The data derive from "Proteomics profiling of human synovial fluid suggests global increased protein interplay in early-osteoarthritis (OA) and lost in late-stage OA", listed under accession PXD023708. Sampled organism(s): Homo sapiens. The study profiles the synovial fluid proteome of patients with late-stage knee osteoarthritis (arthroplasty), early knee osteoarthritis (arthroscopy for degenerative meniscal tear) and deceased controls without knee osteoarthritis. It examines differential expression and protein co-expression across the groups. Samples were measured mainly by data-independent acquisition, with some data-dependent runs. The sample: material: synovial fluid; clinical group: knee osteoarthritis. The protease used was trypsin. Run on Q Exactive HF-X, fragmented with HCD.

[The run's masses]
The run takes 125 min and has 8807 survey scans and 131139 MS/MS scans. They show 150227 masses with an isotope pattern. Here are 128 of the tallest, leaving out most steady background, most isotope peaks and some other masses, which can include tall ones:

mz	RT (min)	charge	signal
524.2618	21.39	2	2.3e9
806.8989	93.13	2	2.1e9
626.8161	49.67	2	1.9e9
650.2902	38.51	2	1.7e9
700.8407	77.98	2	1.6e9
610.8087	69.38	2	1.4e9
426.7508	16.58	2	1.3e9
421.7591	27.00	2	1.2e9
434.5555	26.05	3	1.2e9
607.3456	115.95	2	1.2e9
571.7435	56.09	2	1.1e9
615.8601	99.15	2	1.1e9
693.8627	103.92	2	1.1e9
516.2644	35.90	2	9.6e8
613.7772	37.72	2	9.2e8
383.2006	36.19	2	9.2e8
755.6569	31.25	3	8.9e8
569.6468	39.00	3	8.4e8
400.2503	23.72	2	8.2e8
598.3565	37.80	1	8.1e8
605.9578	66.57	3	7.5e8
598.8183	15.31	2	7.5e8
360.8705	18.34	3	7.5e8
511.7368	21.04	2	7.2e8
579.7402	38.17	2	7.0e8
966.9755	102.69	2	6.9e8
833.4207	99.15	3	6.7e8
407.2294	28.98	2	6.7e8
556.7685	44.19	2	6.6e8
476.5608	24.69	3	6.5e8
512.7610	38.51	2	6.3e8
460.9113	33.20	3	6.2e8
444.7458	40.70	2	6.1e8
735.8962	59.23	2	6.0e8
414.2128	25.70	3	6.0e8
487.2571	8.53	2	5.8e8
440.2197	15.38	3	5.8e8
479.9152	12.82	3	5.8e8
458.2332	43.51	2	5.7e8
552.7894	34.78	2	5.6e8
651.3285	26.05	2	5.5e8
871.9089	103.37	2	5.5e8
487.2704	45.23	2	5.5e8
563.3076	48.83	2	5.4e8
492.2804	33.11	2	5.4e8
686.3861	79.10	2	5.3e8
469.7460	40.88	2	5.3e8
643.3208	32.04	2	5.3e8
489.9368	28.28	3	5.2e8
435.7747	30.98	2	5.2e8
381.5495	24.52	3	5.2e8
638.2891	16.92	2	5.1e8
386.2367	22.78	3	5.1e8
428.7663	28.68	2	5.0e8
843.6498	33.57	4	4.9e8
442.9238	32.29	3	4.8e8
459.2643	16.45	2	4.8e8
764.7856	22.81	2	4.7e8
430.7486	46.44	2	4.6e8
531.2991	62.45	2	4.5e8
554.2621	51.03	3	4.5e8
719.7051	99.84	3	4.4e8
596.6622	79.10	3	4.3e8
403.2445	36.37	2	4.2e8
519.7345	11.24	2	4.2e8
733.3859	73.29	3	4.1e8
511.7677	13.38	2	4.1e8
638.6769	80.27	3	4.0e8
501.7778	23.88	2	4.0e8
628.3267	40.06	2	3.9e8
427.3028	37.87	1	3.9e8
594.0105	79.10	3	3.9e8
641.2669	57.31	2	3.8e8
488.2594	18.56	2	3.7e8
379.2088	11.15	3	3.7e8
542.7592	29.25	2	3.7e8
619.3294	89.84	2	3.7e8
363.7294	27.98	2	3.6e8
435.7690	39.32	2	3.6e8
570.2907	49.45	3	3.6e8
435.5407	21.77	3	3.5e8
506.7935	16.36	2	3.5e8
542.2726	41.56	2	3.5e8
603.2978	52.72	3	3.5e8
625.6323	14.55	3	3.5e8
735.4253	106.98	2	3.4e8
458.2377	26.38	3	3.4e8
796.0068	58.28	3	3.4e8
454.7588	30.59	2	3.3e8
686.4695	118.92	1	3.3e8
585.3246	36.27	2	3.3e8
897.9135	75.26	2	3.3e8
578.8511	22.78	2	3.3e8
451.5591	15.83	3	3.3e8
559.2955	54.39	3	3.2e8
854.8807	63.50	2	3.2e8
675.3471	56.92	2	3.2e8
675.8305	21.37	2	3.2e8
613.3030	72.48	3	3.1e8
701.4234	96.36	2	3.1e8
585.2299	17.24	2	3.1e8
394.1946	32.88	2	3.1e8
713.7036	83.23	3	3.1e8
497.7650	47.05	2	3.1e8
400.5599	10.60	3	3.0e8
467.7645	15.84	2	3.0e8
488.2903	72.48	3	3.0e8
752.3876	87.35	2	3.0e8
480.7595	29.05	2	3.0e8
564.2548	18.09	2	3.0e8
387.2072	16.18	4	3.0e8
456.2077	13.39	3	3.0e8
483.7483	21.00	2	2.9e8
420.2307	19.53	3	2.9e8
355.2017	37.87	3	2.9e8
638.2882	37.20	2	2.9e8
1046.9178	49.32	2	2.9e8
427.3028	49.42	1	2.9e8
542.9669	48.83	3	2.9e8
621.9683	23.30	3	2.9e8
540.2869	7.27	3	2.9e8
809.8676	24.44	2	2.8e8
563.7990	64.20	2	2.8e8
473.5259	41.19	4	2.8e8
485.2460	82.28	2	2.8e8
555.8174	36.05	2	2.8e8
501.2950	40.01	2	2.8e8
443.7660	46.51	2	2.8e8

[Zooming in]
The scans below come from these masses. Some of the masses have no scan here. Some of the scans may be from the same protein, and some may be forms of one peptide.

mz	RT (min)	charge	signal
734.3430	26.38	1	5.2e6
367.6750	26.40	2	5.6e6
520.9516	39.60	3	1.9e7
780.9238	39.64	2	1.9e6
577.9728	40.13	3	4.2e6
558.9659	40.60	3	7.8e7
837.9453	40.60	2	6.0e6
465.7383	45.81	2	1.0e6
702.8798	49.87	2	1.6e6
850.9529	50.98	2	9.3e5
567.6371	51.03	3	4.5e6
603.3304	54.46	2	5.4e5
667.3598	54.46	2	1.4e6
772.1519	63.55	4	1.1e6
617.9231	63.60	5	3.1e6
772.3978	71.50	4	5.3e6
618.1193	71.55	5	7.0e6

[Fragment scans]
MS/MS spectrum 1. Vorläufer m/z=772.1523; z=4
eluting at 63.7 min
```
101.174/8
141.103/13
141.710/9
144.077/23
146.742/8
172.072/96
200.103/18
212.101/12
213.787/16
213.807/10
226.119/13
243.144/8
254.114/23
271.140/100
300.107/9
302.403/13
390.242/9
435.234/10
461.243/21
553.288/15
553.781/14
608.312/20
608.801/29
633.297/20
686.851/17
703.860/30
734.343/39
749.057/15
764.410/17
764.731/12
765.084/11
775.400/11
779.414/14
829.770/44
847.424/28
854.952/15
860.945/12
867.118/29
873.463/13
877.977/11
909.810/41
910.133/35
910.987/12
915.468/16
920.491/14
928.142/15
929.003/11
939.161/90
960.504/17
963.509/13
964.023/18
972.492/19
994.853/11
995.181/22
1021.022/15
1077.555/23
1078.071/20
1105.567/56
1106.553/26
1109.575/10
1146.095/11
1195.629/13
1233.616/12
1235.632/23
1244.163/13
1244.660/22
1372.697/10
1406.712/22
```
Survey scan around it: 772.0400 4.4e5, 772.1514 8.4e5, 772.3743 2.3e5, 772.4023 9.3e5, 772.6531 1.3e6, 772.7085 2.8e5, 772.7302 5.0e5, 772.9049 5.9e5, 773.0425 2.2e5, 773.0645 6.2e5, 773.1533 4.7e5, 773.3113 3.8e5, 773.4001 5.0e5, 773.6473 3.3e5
Rank 1: NGVAQEPVHLDSPAIK(cam)HQFLLTGDTQGR (confidence 0.85)
Labelled peaks:
461.243  y4
633.297  y6 +GD
734.343  y7 +T
847.424  y8 +L
960.504  y9 +L
1235.632  y11 +QF
1372.697  y12 +H
686.851  y12²⁺
779.414  y13²⁺ +K(cam)
963.509  y17²⁺
1021.022  y18²⁺ +D
1077.555  y19²⁺ +L
1146.095  y20²⁺ +H
764.410  y20³⁺
1195.629  y21²⁺ +V
1244.163  y22²⁺ +P
829.770  y22³⁺
915.468  y24³⁺ +QE
939.161  y25³⁺ +A
172.072  b2 +NG
271.140  b3 +V
910.987  y16-H2O²⁺
254.114  b3-NH3
144.077  a2
243.144  a3
200.103  int AQ
1244.660  y22²⁺ 13C

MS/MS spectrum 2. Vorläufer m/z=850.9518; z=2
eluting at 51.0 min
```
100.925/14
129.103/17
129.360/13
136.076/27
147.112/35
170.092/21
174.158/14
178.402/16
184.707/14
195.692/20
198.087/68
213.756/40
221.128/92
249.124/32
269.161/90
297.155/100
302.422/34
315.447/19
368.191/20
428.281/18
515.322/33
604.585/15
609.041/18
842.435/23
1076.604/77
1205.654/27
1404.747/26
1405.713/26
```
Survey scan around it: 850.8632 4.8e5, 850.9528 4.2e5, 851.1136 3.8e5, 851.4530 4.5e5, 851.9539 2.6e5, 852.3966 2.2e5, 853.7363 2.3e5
Rank 1: (+26)-NGVAQEPVHLDSPAIK (confidence 0.85)
Labelled peaks:
147.112  y1 +K
428.281  y4 +PAI
515.322  y5 +S
1076.604  y10
1205.654  y11 +E
1404.747  y13 +AQ
198.087  b2 +(+26)-NG
297.155  b3 +V
368.191  b4 +A
129.103  y1-H2O
170.092  a2
269.161  a3
842.435  p-NH3²⁺

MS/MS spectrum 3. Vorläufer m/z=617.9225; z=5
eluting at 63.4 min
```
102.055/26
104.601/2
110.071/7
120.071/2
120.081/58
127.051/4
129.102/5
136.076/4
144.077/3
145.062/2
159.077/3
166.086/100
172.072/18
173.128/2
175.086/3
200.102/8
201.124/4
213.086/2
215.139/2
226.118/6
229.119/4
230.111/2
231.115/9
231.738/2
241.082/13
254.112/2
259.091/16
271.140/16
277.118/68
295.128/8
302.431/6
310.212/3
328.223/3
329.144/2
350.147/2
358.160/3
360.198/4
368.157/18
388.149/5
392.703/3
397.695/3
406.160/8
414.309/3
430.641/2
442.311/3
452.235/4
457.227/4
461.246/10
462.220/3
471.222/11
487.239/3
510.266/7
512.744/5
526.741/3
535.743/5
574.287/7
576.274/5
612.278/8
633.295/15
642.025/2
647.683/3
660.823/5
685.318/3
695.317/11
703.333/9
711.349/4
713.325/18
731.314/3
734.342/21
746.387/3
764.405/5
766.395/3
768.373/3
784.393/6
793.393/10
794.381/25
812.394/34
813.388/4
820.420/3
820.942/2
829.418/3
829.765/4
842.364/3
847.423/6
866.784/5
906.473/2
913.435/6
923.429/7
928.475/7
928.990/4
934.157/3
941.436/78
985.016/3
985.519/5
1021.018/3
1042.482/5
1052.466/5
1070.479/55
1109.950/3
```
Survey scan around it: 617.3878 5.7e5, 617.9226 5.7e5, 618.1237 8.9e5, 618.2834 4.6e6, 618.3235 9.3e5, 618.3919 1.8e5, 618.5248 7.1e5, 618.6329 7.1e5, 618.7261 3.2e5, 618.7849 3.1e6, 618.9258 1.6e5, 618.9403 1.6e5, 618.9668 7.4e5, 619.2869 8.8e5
Rank 1: NGVAQEPVHLDSPAIK(cam)HQFLLTGDTQGR (confidence 0.20) / NGVAQEPVHLDSPAIKH(cam)QFLLTGDTQGR (confidence 0.15)
Labelled peaks (first sequence):
360.198  y3 +QGR
461.246  y4 +T
576.274  y5 +D
633.295  y6 +G
734.342  y7 +T
847.423  y8 +L
1021.018  y18²⁺
764.405  y20³⁺ +HL
829.765  y22³⁺ +PV
172.072  b2 +NG
271.140  b3 +V
829.418  y8-H2O
254.112  b3-NH3
144.077  a2
102.055  imm. E
110.071  imm. H
120.081  imm. F

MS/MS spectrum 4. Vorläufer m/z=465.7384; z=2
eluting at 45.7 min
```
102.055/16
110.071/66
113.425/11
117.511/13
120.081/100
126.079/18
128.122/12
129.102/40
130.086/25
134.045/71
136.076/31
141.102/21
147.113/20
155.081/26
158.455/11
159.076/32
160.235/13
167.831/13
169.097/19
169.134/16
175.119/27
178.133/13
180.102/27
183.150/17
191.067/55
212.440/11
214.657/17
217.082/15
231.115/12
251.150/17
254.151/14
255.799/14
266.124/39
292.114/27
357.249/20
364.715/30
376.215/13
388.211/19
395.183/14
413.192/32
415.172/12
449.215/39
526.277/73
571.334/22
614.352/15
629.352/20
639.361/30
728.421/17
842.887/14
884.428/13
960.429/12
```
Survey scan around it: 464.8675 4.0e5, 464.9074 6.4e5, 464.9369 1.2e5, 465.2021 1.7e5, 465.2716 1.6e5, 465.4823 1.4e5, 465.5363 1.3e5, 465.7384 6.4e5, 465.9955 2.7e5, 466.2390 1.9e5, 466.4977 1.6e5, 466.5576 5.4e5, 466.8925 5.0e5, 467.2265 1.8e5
Rank 1: HQFLLTGD (confidence 0.99)
Labelled peaks:
134.045  y1 +D
191.067  y2 +G
292.114  y3 +T
266.124  b2 +HQ
413.192  b3 +F
526.277  b4 +L
639.361  b5 +L
395.183  b3-H2O
110.071  imm. H
120.081  imm. F

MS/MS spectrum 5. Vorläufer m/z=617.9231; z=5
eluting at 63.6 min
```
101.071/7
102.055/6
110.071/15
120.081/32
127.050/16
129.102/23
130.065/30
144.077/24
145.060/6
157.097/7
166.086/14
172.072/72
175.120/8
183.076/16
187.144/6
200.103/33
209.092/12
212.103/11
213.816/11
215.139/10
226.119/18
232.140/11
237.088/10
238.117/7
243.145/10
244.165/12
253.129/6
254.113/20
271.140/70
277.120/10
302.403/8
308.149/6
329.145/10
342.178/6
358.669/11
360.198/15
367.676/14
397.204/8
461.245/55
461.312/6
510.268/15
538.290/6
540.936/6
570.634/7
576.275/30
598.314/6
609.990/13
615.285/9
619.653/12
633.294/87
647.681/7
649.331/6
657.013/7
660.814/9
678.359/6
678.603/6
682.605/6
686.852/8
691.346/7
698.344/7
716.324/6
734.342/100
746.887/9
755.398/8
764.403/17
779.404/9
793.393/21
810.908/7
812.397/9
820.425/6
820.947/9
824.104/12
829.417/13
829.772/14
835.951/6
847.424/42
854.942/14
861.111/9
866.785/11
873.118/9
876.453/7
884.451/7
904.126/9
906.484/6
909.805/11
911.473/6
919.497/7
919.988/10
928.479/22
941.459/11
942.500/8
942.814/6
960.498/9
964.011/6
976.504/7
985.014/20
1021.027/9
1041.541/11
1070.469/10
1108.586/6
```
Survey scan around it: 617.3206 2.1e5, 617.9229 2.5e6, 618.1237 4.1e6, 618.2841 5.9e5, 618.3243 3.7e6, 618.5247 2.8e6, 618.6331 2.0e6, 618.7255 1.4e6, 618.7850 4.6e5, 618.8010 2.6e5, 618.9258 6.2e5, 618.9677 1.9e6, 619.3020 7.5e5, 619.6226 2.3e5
The same neutral mass as scan 1, at another charge and at about the same time. Recurring here: that scan's y7, y8, y9, y12²⁺, y13²⁺, y18²⁺, y20³⁺ and y22³⁺.
Rank 1: NGVAQEPVHLDSPAIK(cam)HQFLLTGDTQGR (confidence 0.70)
Labelled peaks:
175.120  y1 +R
232.140  y2 +G
360.198  y3 +Q
461.245  y4 +T
576.275  y5 +D
633.294  y6 +G
734.342  y7 +T
367.676  y7²⁺
847.424  y8 +L
960.498  y9 +L
686.852  y12²⁺ +HQF
779.404  y13²⁺ +K(cam)
835.951  y14²⁺ +I
919.988  y16²⁺ +PA
1021.027  y18²⁺ +DS
764.403  y20³⁺ +HL
829.772  y22³⁺ +PV
172.072  b2 +NG
271.140  b3 +V
342.178  b4 +A
615.285  y6-H2O
308.149  y6-H2O²⁺
716.324  y7-H2O
358.669  y7-H2O²⁺
829.417  y8-H2O
942.500  y9-H2O
911.473  y16-NH3²⁺
253.129  b3-H2O
254.113  b3-NH3
144.077  a2
243.145  a3
129.102  int GV-CO
157.097  int GV
187.144  int LT-CO
200.103  int AQ
215.139  int LT
329.145  int AQE
649.331  int PVHLDS
101.071  imm. Q
102.055  imm. E
110.071  imm. H
120.081  imm. F

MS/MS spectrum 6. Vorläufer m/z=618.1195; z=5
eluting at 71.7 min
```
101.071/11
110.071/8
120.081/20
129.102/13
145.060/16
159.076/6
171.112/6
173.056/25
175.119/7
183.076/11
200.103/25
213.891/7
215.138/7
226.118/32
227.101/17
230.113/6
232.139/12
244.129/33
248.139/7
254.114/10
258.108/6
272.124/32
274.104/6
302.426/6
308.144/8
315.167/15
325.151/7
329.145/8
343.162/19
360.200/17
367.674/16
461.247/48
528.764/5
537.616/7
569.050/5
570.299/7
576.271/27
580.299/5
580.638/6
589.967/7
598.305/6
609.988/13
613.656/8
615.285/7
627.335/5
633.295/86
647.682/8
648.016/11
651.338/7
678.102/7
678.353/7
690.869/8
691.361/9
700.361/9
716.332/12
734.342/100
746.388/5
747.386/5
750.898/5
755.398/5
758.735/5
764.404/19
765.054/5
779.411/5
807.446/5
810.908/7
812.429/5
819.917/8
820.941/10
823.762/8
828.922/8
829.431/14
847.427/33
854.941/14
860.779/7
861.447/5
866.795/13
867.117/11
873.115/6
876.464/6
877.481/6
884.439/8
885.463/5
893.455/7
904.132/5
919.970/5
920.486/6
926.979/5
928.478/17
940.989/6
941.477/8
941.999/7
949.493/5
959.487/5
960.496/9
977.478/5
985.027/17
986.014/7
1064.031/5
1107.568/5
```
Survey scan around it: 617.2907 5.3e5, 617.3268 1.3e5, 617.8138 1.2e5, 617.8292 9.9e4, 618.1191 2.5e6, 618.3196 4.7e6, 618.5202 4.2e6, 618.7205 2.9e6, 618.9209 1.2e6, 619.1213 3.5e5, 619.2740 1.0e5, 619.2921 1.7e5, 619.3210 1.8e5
Rank 1: unknown

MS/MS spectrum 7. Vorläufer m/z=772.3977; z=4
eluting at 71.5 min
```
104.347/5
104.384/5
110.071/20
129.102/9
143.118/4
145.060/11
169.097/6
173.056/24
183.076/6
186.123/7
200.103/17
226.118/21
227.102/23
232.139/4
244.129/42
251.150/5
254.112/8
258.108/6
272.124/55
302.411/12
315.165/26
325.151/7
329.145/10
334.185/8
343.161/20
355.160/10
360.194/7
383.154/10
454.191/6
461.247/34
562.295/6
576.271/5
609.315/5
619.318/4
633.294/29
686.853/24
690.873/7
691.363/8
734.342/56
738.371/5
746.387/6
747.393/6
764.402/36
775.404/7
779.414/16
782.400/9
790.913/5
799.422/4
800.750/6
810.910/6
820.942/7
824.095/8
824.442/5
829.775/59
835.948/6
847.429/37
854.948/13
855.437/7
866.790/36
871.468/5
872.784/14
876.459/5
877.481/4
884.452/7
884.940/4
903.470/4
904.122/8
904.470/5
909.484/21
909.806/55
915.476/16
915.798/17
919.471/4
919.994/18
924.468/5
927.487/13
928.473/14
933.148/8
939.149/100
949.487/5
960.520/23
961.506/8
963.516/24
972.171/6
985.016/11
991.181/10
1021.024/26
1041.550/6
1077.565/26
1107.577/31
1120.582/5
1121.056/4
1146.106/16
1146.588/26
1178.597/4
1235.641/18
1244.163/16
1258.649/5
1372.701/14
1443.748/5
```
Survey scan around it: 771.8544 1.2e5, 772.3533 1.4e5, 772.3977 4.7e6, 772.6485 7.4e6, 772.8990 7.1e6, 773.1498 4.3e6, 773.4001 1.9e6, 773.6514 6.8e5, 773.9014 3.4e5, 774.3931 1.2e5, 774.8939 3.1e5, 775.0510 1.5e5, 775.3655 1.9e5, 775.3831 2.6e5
Rank 1: NGVAQEPVHLDSPAIK(cm)HQFLLTGDTQGR (confidence 0.35)
Labelled peaks:
232.139  y2 +GR
360.194  y3 +Q
461.247  y4 +T
576.271  y5 +D
633.294  y6 +G
734.342  y7 +T
847.429  y8 +L
960.520  y9 +L
1107.577  y10 +F
1235.641  y11 +Q
1372.701  y12 +H
686.853  y12²⁺
1146.588  y20²⁺
915.798  y24³⁺
1120.582  b20²⁺
747.393  b20³⁺
909.806  b25³⁺
609.315  y11-H2O²⁺
254.112  b3-NH3
325.151  b4-NH3
329.145  int AQE
334.185  int PVH
355.160  int QEP
562.295  int PVHLD
110.071  imm. H

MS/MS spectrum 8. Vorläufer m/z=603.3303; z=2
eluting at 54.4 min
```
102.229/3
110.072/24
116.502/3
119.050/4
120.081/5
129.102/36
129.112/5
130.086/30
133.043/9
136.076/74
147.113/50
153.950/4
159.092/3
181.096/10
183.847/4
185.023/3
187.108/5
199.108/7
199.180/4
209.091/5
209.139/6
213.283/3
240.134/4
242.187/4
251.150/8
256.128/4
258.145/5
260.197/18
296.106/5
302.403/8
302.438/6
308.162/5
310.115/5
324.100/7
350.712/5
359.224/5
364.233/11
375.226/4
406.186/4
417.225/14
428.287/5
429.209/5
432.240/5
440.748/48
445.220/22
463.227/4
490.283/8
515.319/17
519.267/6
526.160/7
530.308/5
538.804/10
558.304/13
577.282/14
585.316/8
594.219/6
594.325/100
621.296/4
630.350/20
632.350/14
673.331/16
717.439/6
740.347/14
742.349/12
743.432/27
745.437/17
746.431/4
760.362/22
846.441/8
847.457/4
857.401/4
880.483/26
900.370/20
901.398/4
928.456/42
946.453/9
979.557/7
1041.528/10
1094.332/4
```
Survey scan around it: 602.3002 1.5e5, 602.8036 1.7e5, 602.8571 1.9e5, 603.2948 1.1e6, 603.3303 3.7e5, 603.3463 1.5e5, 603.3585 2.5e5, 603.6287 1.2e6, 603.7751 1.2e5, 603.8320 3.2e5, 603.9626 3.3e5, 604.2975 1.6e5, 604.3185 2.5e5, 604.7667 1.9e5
Compared with scan 2, the neutral mass is about 495.24 Da lighter. Recurring here: scan 2's y1, y4 and y5.
Rank 1: EPVHLDSPAIK (confidence 0.99)
Labelled peaks:
147.113  y1 +K
260.197  y2 +I
428.287  y4 +PA
515.319  y5 +S
630.350  y6 +D
743.432  y7 +L
880.483  y8 +H
440.748  y8²⁺
979.557  y9 +V
490.283  y9²⁺
538.804  y10²⁺ +P
463.227  b4
946.453  b9
129.102  y1-H2O
130.086  y1-NH3
242.187  y2-H2O
432.240  y8-NH3²⁺
209.091  b2-H2O
308.162  b3-H2O
445.220  b4-H2O
558.304  b5-H2O
673.331  b6-H2O
760.362  b7-H2O
429.209  b8-H2O²⁺
928.456  b9-H2O
1041.528  b10-H2O
199.108  a2
594.325  p-H2O²⁺
251.150  int HL
256.128  int SPA
110.072  imm. H

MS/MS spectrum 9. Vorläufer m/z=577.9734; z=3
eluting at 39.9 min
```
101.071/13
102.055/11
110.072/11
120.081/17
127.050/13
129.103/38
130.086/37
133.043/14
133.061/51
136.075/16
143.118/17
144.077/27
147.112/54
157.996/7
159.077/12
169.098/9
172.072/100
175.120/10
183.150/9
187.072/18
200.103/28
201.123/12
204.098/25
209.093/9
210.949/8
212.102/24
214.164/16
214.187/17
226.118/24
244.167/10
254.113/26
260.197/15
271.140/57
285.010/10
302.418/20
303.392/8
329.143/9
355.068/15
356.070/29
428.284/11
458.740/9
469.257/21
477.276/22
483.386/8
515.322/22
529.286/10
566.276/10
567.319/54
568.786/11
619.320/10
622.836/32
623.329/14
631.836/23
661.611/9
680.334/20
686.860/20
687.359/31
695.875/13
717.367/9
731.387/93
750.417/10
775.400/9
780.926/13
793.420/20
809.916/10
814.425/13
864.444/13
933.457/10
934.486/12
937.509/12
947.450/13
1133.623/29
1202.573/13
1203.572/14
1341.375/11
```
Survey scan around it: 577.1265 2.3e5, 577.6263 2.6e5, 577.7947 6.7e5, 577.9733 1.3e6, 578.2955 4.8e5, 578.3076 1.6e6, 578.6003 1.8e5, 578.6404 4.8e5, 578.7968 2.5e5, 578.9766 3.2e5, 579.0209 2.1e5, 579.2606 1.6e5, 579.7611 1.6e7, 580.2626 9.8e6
Rank 1: NGVAQEPVHLD(cam)SPAIK (confidence 0.45) / NGVAQEPVH(cam)LDSPAIK (confidence 0.30)
Labelled peaks (first sequence):
147.112  y1 +K
260.197  y2 +I
428.284  y4 +PA
515.322  y5 +S
687.359  y6 +D(cam)
937.509  y8 +HL
469.257  y8²⁺
1133.623  y10 +PV
567.319  y10²⁺
631.836  y11²⁺ +E
695.875  y12²⁺ +Q
731.387  y13²⁺ +A
780.926  y14²⁺ +V
172.072  b2 +NG
271.140  b3 +V
129.103  y1-H2O
130.086  y1-NH3
622.836  y11-H2O²⁺
623.329  y11-NH3²⁺
686.860  y12-H2O²⁺
254.113  b3-NH3
144.077  a2
169.098  int PA
200.103  int AQ
329.143  int AQE
619.320  int PVHLD(cam)
101.071  imm. Q
102.055  imm. E
110.072  imm. H

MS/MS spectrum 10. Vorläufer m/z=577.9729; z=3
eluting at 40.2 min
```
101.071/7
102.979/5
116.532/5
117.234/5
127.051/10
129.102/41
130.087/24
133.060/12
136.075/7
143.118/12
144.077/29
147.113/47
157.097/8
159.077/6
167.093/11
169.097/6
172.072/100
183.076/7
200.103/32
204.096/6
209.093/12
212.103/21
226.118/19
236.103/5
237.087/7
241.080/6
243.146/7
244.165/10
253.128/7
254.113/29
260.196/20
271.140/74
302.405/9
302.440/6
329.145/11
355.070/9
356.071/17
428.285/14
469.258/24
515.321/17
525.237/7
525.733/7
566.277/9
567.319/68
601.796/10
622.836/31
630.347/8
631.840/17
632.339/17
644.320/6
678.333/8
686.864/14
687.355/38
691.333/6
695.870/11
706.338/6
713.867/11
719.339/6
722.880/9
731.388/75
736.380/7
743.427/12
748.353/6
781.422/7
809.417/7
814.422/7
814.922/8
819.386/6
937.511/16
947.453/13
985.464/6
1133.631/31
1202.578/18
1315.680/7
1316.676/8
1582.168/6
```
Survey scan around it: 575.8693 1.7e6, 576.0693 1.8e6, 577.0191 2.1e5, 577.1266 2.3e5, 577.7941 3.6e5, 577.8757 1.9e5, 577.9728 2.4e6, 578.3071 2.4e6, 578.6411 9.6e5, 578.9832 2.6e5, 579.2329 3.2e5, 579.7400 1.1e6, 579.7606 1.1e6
Against scan 2, the neutral mass is about 31.01 Da heavier. The peaks in common include that scan's y1, y4 and y5.
Rank 1: NGVAQEPVH(cam)LDSPAIK (confidence 0.90)
Labelled peaks:
147.113  y1 +K
260.196  y2 +I
428.285  y4 +PA
515.321  y5 +S
630.347  y6 +D
743.427  y7 +L
937.511  y8 +H(cam)
469.258  y8²⁺
1133.631  y10 +PV
567.319  y10²⁺
631.840  y11²⁺ +E
695.870  y12²⁺ +Q
731.388  y13²⁺ +A
172.072  b2 +NG
271.140  b3 +V
129.102  y1-H2O
130.087  y1-NH3
622.836  y11-H2O²⁺
686.864  y12-H2O²⁺
687.355  y12-NH3²⁺
722.880  y13-NH3²⁺
253.128  b3-H2O
254.113  b3-NH3
144.077  a2
243.146  a3
157.097  int GV
169.097  int PA
200.103  int AQ
329.145  int AQE
101.071  imm. Q
632.339  y11²⁺ 13C

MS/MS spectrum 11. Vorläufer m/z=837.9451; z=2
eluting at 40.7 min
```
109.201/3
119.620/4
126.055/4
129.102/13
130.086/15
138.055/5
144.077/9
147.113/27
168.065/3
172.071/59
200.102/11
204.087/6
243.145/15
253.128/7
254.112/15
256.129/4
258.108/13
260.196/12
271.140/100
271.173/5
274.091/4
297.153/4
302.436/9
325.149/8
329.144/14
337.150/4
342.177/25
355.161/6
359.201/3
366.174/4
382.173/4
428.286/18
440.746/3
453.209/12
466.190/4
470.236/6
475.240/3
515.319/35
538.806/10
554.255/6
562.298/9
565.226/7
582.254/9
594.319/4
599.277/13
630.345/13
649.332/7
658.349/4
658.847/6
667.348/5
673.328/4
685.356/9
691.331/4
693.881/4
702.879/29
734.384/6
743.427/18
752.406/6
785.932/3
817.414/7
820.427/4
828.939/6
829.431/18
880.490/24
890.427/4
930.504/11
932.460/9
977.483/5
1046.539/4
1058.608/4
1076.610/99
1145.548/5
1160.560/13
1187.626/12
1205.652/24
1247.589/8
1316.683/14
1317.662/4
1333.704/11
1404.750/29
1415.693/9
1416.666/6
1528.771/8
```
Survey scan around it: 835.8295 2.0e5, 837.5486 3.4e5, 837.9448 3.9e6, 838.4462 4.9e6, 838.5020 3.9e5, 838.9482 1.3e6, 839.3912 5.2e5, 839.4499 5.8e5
Compared with scan 10, this peptide measures about 57.02 Da lighter. The peaks in common include that scan's b2, b3, y1, y2, y4, y5, y6 and y7. Shifted by that mass, divided by the ion's charge: scan 10's y8 to 880.490, y8²⁺ to 440.746, y10 to 1076.610, y10²⁺ to 538.806, y12²⁺ to 667.348.
Rank 1: NGVAQEPVHLDSPAIK (confidence 0.99)
Labelled peaks:
147.113  y1 +K
260.196  y2 +I
428.286  y4 +PA
515.319  y5 +S
630.345  y6 +D
743.427  y7 +L
880.490  y8 +H
440.746  y8²⁺
1076.610  y10 +PV
538.806  y10²⁺
1205.652  y11 +E
1333.704  y12 +Q
667.348  y12²⁺
1404.750  y13 +A
702.879  y13²⁺
752.406  y14²⁺ +V
172.071  b2 +NG
271.140  b3 +V
342.177  b4 +A
470.236  b5 +Q
599.277  b6 +E
932.460  b9 +PVH
1160.560  b11 +LD
1247.589  b12 +S
1415.693  b14 +PA
1528.771  b15 +I
129.102  y1-H2O
130.086  y1-NH3
1058.608  y10-H2O
1187.626  y11-H2O
594.319  y11-H2O²⁺
1316.683  y12-NH3
658.349  y12-H2O²⁺
658.847  y12-NH3²⁺
693.881  y13-H2O²⁺
253.128  b3-H2O
254.112  b3-NH3
325.149  b4-NH3
453.209  b5-NH3
582.254  b6-NH3
144.077  a2
243.145  a3
828.939  p-H2O²⁺
829.431  p-NH3²⁺
200.102  int AQ
256.129  int SPA
258.108  int QE
329.144  int AQE
337.150  int QEP-H2O
355.161  int QEP
366.174  int HLD
562.298  int PVHLD
649.332  int PVHLDS

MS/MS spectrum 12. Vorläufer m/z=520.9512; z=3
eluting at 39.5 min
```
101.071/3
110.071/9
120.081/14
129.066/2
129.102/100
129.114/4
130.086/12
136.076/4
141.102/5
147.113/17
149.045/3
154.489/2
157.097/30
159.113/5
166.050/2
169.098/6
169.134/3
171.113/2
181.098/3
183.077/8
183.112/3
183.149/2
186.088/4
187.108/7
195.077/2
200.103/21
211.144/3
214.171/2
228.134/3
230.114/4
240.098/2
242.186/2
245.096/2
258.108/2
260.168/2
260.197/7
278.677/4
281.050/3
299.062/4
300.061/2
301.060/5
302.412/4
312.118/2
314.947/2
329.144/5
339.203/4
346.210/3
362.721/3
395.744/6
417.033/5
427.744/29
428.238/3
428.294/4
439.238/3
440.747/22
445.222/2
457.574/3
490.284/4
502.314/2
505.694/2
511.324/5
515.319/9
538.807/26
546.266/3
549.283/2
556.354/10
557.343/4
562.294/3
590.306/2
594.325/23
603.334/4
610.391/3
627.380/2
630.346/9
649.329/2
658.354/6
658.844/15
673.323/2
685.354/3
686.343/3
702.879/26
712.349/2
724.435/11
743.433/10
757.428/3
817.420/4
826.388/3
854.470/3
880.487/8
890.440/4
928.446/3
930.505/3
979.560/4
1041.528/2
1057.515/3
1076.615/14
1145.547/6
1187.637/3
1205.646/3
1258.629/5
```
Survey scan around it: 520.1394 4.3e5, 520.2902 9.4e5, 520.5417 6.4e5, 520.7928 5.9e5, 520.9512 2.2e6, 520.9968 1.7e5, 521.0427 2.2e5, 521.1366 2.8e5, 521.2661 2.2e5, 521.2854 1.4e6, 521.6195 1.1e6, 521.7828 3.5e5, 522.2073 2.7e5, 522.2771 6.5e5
Relative to scan 11, this peptide measures about 114.04 Da lighter. Recurring here: that scan's y6, y7, y8, y8²⁺, y10, y10²⁺, y11 and y13²⁺. Moved by the same mass: scan 11's b3 to 157.097 (b2 here), b4 to 228.134 (b3 here).
Rank 1: GVAQEPVHLDSPAIK (confidence 0.99)
Labelled peaks:
147.113  y1 +K
260.197  y2 +I
428.294  y4 +PA
515.319  y5 +S
630.346  y6 +D
743.433  y7 +L
880.487  y8 +H
440.747  y8²⁺
979.560  y9 +V
490.284  y9²⁺
1076.615  y10 +P
538.807  y10²⁺
1205.646  y11 +E
603.334  y11²⁺
702.879  y13²⁺ +AQ
157.097  b2 +GV
228.134  b3 +A
130.086  y1-NH3
242.186  y2-H2O
1187.637  y11-H2O
594.325  y11-H2O²⁺
658.354  y12-H2O²⁺
658.844  y12-NH3²⁺
129.102  a2
141.102  int PA-CO
169.098  int PA
171.113  int VA
200.103  int AQ
230.114  int QE-CO
240.098  int QE-H2O
258.108  int QE
329.144  int AQE
649.329  int PVHLDS
101.071  imm. Q
110.071  imm. H

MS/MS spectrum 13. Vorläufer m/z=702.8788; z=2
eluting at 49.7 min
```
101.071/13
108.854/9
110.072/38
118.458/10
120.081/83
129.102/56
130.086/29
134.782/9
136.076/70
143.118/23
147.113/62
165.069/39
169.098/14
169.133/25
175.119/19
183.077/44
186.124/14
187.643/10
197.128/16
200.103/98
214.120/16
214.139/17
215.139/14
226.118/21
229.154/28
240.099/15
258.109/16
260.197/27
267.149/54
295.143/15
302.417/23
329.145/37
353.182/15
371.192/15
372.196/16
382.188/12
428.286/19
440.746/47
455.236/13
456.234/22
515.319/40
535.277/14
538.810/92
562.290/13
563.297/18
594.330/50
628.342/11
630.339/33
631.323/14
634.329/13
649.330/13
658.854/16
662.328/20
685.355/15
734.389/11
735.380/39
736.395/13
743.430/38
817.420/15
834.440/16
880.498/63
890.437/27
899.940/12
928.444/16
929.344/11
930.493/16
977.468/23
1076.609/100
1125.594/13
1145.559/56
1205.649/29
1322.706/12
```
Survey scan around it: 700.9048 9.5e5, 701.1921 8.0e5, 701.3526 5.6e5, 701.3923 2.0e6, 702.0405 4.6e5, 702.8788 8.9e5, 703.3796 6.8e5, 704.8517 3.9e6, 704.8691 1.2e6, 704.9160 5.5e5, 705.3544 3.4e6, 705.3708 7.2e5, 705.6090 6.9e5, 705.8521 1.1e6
Relative to scan 12, the neutral mass is about 156.09 Da lighter. The peaks in common include scan 12's y4, y5, y6, y7, y8²⁺, y10, y10²⁺ and y11.
Rank 1: AQEPVHLDSPAIK (confidence 0.99)
Labelled peaks:
147.113  y1 +K
260.197  y2 +I
428.286  y4 +PA
515.319  y5 +S
630.339  y6 +D
743.430  y7 +L
440.746  y8²⁺ +H
1076.609  y10 +PV
538.810  y10²⁺
1205.649  y11 +E
200.103  b2 +AQ
329.145  b3 +E
662.328  b6 +PVH
890.437  b8 +LD
977.468  b9 +S
1145.559  b11 +PA
129.102  y1-H2O
130.086  y1-NH3
594.330  y11-H2O²⁺
183.077  b2-NH3
634.329  a6
169.098  int PA
169.133  int PV-CO
197.128  int PV
240.099  int QE-H2O
258.109  int QE
649.330  int PVHLDS
101.071  imm. Q
110.072  imm. H

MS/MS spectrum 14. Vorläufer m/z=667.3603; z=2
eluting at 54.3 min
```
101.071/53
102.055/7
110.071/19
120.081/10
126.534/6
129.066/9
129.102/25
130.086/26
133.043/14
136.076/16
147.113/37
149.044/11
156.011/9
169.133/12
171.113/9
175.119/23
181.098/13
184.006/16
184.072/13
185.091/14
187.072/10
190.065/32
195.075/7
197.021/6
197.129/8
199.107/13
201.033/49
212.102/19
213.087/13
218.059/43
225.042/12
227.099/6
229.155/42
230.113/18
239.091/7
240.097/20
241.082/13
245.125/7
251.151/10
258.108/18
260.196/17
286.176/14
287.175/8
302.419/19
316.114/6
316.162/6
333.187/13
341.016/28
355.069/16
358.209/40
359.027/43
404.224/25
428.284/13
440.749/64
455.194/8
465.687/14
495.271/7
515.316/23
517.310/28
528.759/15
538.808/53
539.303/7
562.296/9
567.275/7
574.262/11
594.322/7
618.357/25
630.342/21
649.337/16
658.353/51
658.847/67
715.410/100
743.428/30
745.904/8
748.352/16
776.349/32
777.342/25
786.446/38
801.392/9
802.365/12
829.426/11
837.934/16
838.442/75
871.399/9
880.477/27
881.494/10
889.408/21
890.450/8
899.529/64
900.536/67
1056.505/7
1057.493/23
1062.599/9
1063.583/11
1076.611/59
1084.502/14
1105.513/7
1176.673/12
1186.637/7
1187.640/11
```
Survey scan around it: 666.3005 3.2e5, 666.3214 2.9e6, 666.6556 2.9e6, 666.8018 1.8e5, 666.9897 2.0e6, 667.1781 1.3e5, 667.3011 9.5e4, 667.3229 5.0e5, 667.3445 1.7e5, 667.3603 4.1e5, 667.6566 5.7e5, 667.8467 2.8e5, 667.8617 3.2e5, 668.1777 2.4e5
Compared with scan 13, this peptide measures about 71.04 Da lighter. The peaks in common include scan 13's y2, y4, y5, y6, y7, y8²⁺, y10 and y10²⁺. Shifted by that mass: that scan's b3 to 258.108 (b2 here).
Rank 1: QEPVHLDSPAIK (confidence 0.99)
Labelled peaks:
147.113  y1 +K
260.196  y2 +I
428.284  y4 +PA
515.316  y5 +S
630.342  y6 +D
743.428  y7 +L
880.477  y8 +H
440.749  y8²⁺
1076.611  y10 +PV
538.808  y10²⁺
258.108  b2 +QE
129.102  y1-H2O
130.086  y1-NH3
1187.640  y11-H2O
594.322  y11-H2O²⁺
240.097  b2-H2O
241.082  b2-NH3
574.262  b5-NH3
801.392  b7-H2O
802.365  b7-NH3
889.408  b8-NH3
1056.505  b10-H2O
1057.493  b10-NH3
528.759  b10-H2O²⁺
101.071  a1
230.113  a2
658.353  p-H2O²⁺
658.847  p-NH3²⁺
562.296  int PVHLD
102.055  imm. E
110.071  imm. H

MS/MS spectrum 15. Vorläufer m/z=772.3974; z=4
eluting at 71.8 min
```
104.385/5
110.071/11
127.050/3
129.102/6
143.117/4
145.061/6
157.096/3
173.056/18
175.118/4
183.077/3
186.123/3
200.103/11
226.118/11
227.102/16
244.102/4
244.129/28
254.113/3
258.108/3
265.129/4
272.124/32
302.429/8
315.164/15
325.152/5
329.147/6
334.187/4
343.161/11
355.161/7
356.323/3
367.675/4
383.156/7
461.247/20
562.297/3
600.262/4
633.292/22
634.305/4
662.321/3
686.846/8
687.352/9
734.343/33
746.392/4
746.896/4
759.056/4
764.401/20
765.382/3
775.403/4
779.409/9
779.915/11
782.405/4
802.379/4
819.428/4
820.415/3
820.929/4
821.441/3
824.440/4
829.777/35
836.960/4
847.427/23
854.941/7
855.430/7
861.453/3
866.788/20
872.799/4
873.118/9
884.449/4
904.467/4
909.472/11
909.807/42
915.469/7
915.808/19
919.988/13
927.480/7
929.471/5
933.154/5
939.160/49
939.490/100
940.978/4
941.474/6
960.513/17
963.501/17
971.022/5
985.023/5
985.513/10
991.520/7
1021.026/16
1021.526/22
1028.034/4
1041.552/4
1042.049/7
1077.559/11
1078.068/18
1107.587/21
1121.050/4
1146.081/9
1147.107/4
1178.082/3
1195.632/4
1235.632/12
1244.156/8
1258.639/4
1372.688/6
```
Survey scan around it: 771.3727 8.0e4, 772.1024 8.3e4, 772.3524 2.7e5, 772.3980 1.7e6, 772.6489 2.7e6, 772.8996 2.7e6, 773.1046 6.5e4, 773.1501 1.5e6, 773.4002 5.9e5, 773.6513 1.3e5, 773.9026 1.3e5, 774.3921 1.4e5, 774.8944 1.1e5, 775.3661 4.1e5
Compared with scan 1, this peptide measures about 0.98 Da heavier. Shared peaks include scan 1's y4, y6, y7, y8, y9, y11, y12 and y12²⁺. Moved by the same mass, divided by the ion's charge: that scan's y13²⁺ to 779.915, y18²⁺ to 1021.526, y19²⁺ to 1078.068, y24³⁺ to 915.808, y25³⁺ to 939.490.
Rank 1: NGVAQEPVHLDSPAIK(cm)HQFLLTGDTQGR (confidence 0.70)
Labelled peaks:
175.118  y1 +R
461.247  y4 +TQG
633.292  y6 +GD
734.343  y7 +T
367.675  y7²⁺
847.427  y8 +L
960.513  y9 +L
1107.587  y10 +F
1235.632  y11 +Q
1372.688  y12 +H
686.846  y12²⁺
779.915  y13²⁺ +K(cm)
1021.526  y18²⁺
1078.068  y19²⁺ +L
873.118  y23³⁺
915.808  y24³⁺ +Q
939.490  y25³⁺ +A
991.520  y27³⁺ +GV
909.807  b25³⁺
254.113  b3-NH3
325.152  b4-NH3
329.147  int AQE
334.187  int PVH
355.161  int QEP
562.297  int PVHLD
110.071  imm. H
687.352  y12²⁺ 13C

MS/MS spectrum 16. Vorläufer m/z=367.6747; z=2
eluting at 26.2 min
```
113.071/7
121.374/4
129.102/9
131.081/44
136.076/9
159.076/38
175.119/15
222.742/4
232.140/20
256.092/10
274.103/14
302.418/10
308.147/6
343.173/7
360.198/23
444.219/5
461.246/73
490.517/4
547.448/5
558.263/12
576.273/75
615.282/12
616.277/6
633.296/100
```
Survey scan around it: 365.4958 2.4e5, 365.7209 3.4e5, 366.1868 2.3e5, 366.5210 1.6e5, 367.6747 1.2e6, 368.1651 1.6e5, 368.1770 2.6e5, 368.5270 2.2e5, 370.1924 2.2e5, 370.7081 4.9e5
Rank 1: TGDTQGR (confidence 0.99)
Labelled peaks:
175.119  y1 +R
232.140  y2 +G
360.198  y3 +Q
461.246  y4 +T
576.273  y5 +D
633.296  y6 +G
159.076  b2 +TG
274.103  b3 +D
343.173  y3-NH3
444.219  y4-NH3
558.263  y5-H2O
615.282  y6-H2O
308.147  y6-H2O²⁺
256.092  b3-H2O
131.081  a2

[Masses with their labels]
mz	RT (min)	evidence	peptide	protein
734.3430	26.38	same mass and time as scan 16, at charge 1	TGDTQGR	A1BG
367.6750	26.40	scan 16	TGDTQGR	A1BG
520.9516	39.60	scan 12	GVAQEPVHLDSPAIK	A1BG
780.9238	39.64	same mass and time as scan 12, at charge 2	GVAQEPVHLDSPAIK	A1BG
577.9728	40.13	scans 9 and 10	NGVAQEPVH(cam)LDSPAIK	A1BG
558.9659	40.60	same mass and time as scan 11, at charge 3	NGVAQEPVHLDSPAIK	A1BG
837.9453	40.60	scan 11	NGVAQEPVHLDSPAIK	A1BG
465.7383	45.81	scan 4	HQFLLTGD	A1BG
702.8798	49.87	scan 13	AQEPVHLDSPAIK	A1BG
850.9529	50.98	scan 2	(+26)-NGVAQEPVHLDSPAIK	A1BG
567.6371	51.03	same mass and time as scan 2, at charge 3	(+26)-NGVAQEPVHLDSPAIK	A1BG
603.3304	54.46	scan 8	EPVHLDSPAIK	A1BG
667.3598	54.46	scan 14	QEPVHLDSPAIK	A1BG
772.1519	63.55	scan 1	NGVAQEPVHLDSPAIK(cam)HQFLLTGDTQGR	A1BG
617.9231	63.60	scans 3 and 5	NGVAQEPVHLDSPAIK(cam)HQFLLTGDTQGR (uncertain)	A1BG, if the peptide is right
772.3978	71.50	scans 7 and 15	NGVAQEPVHLDSPAIK(cm)HQFLLTGDTQGR (uncertain)	A1BG, if the peptide is right
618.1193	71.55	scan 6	unknown	-

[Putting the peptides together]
- Scans 1, 2, 4, 8, 10, 11, 12, 13, 14 and 16: 8 peptides of Alpha-1B-glycoprotein (A1BG, P04217). These scans cover residues 63-90 of its 495 residues. Scans 3, 5, 7, 9 and 15 may belong here too.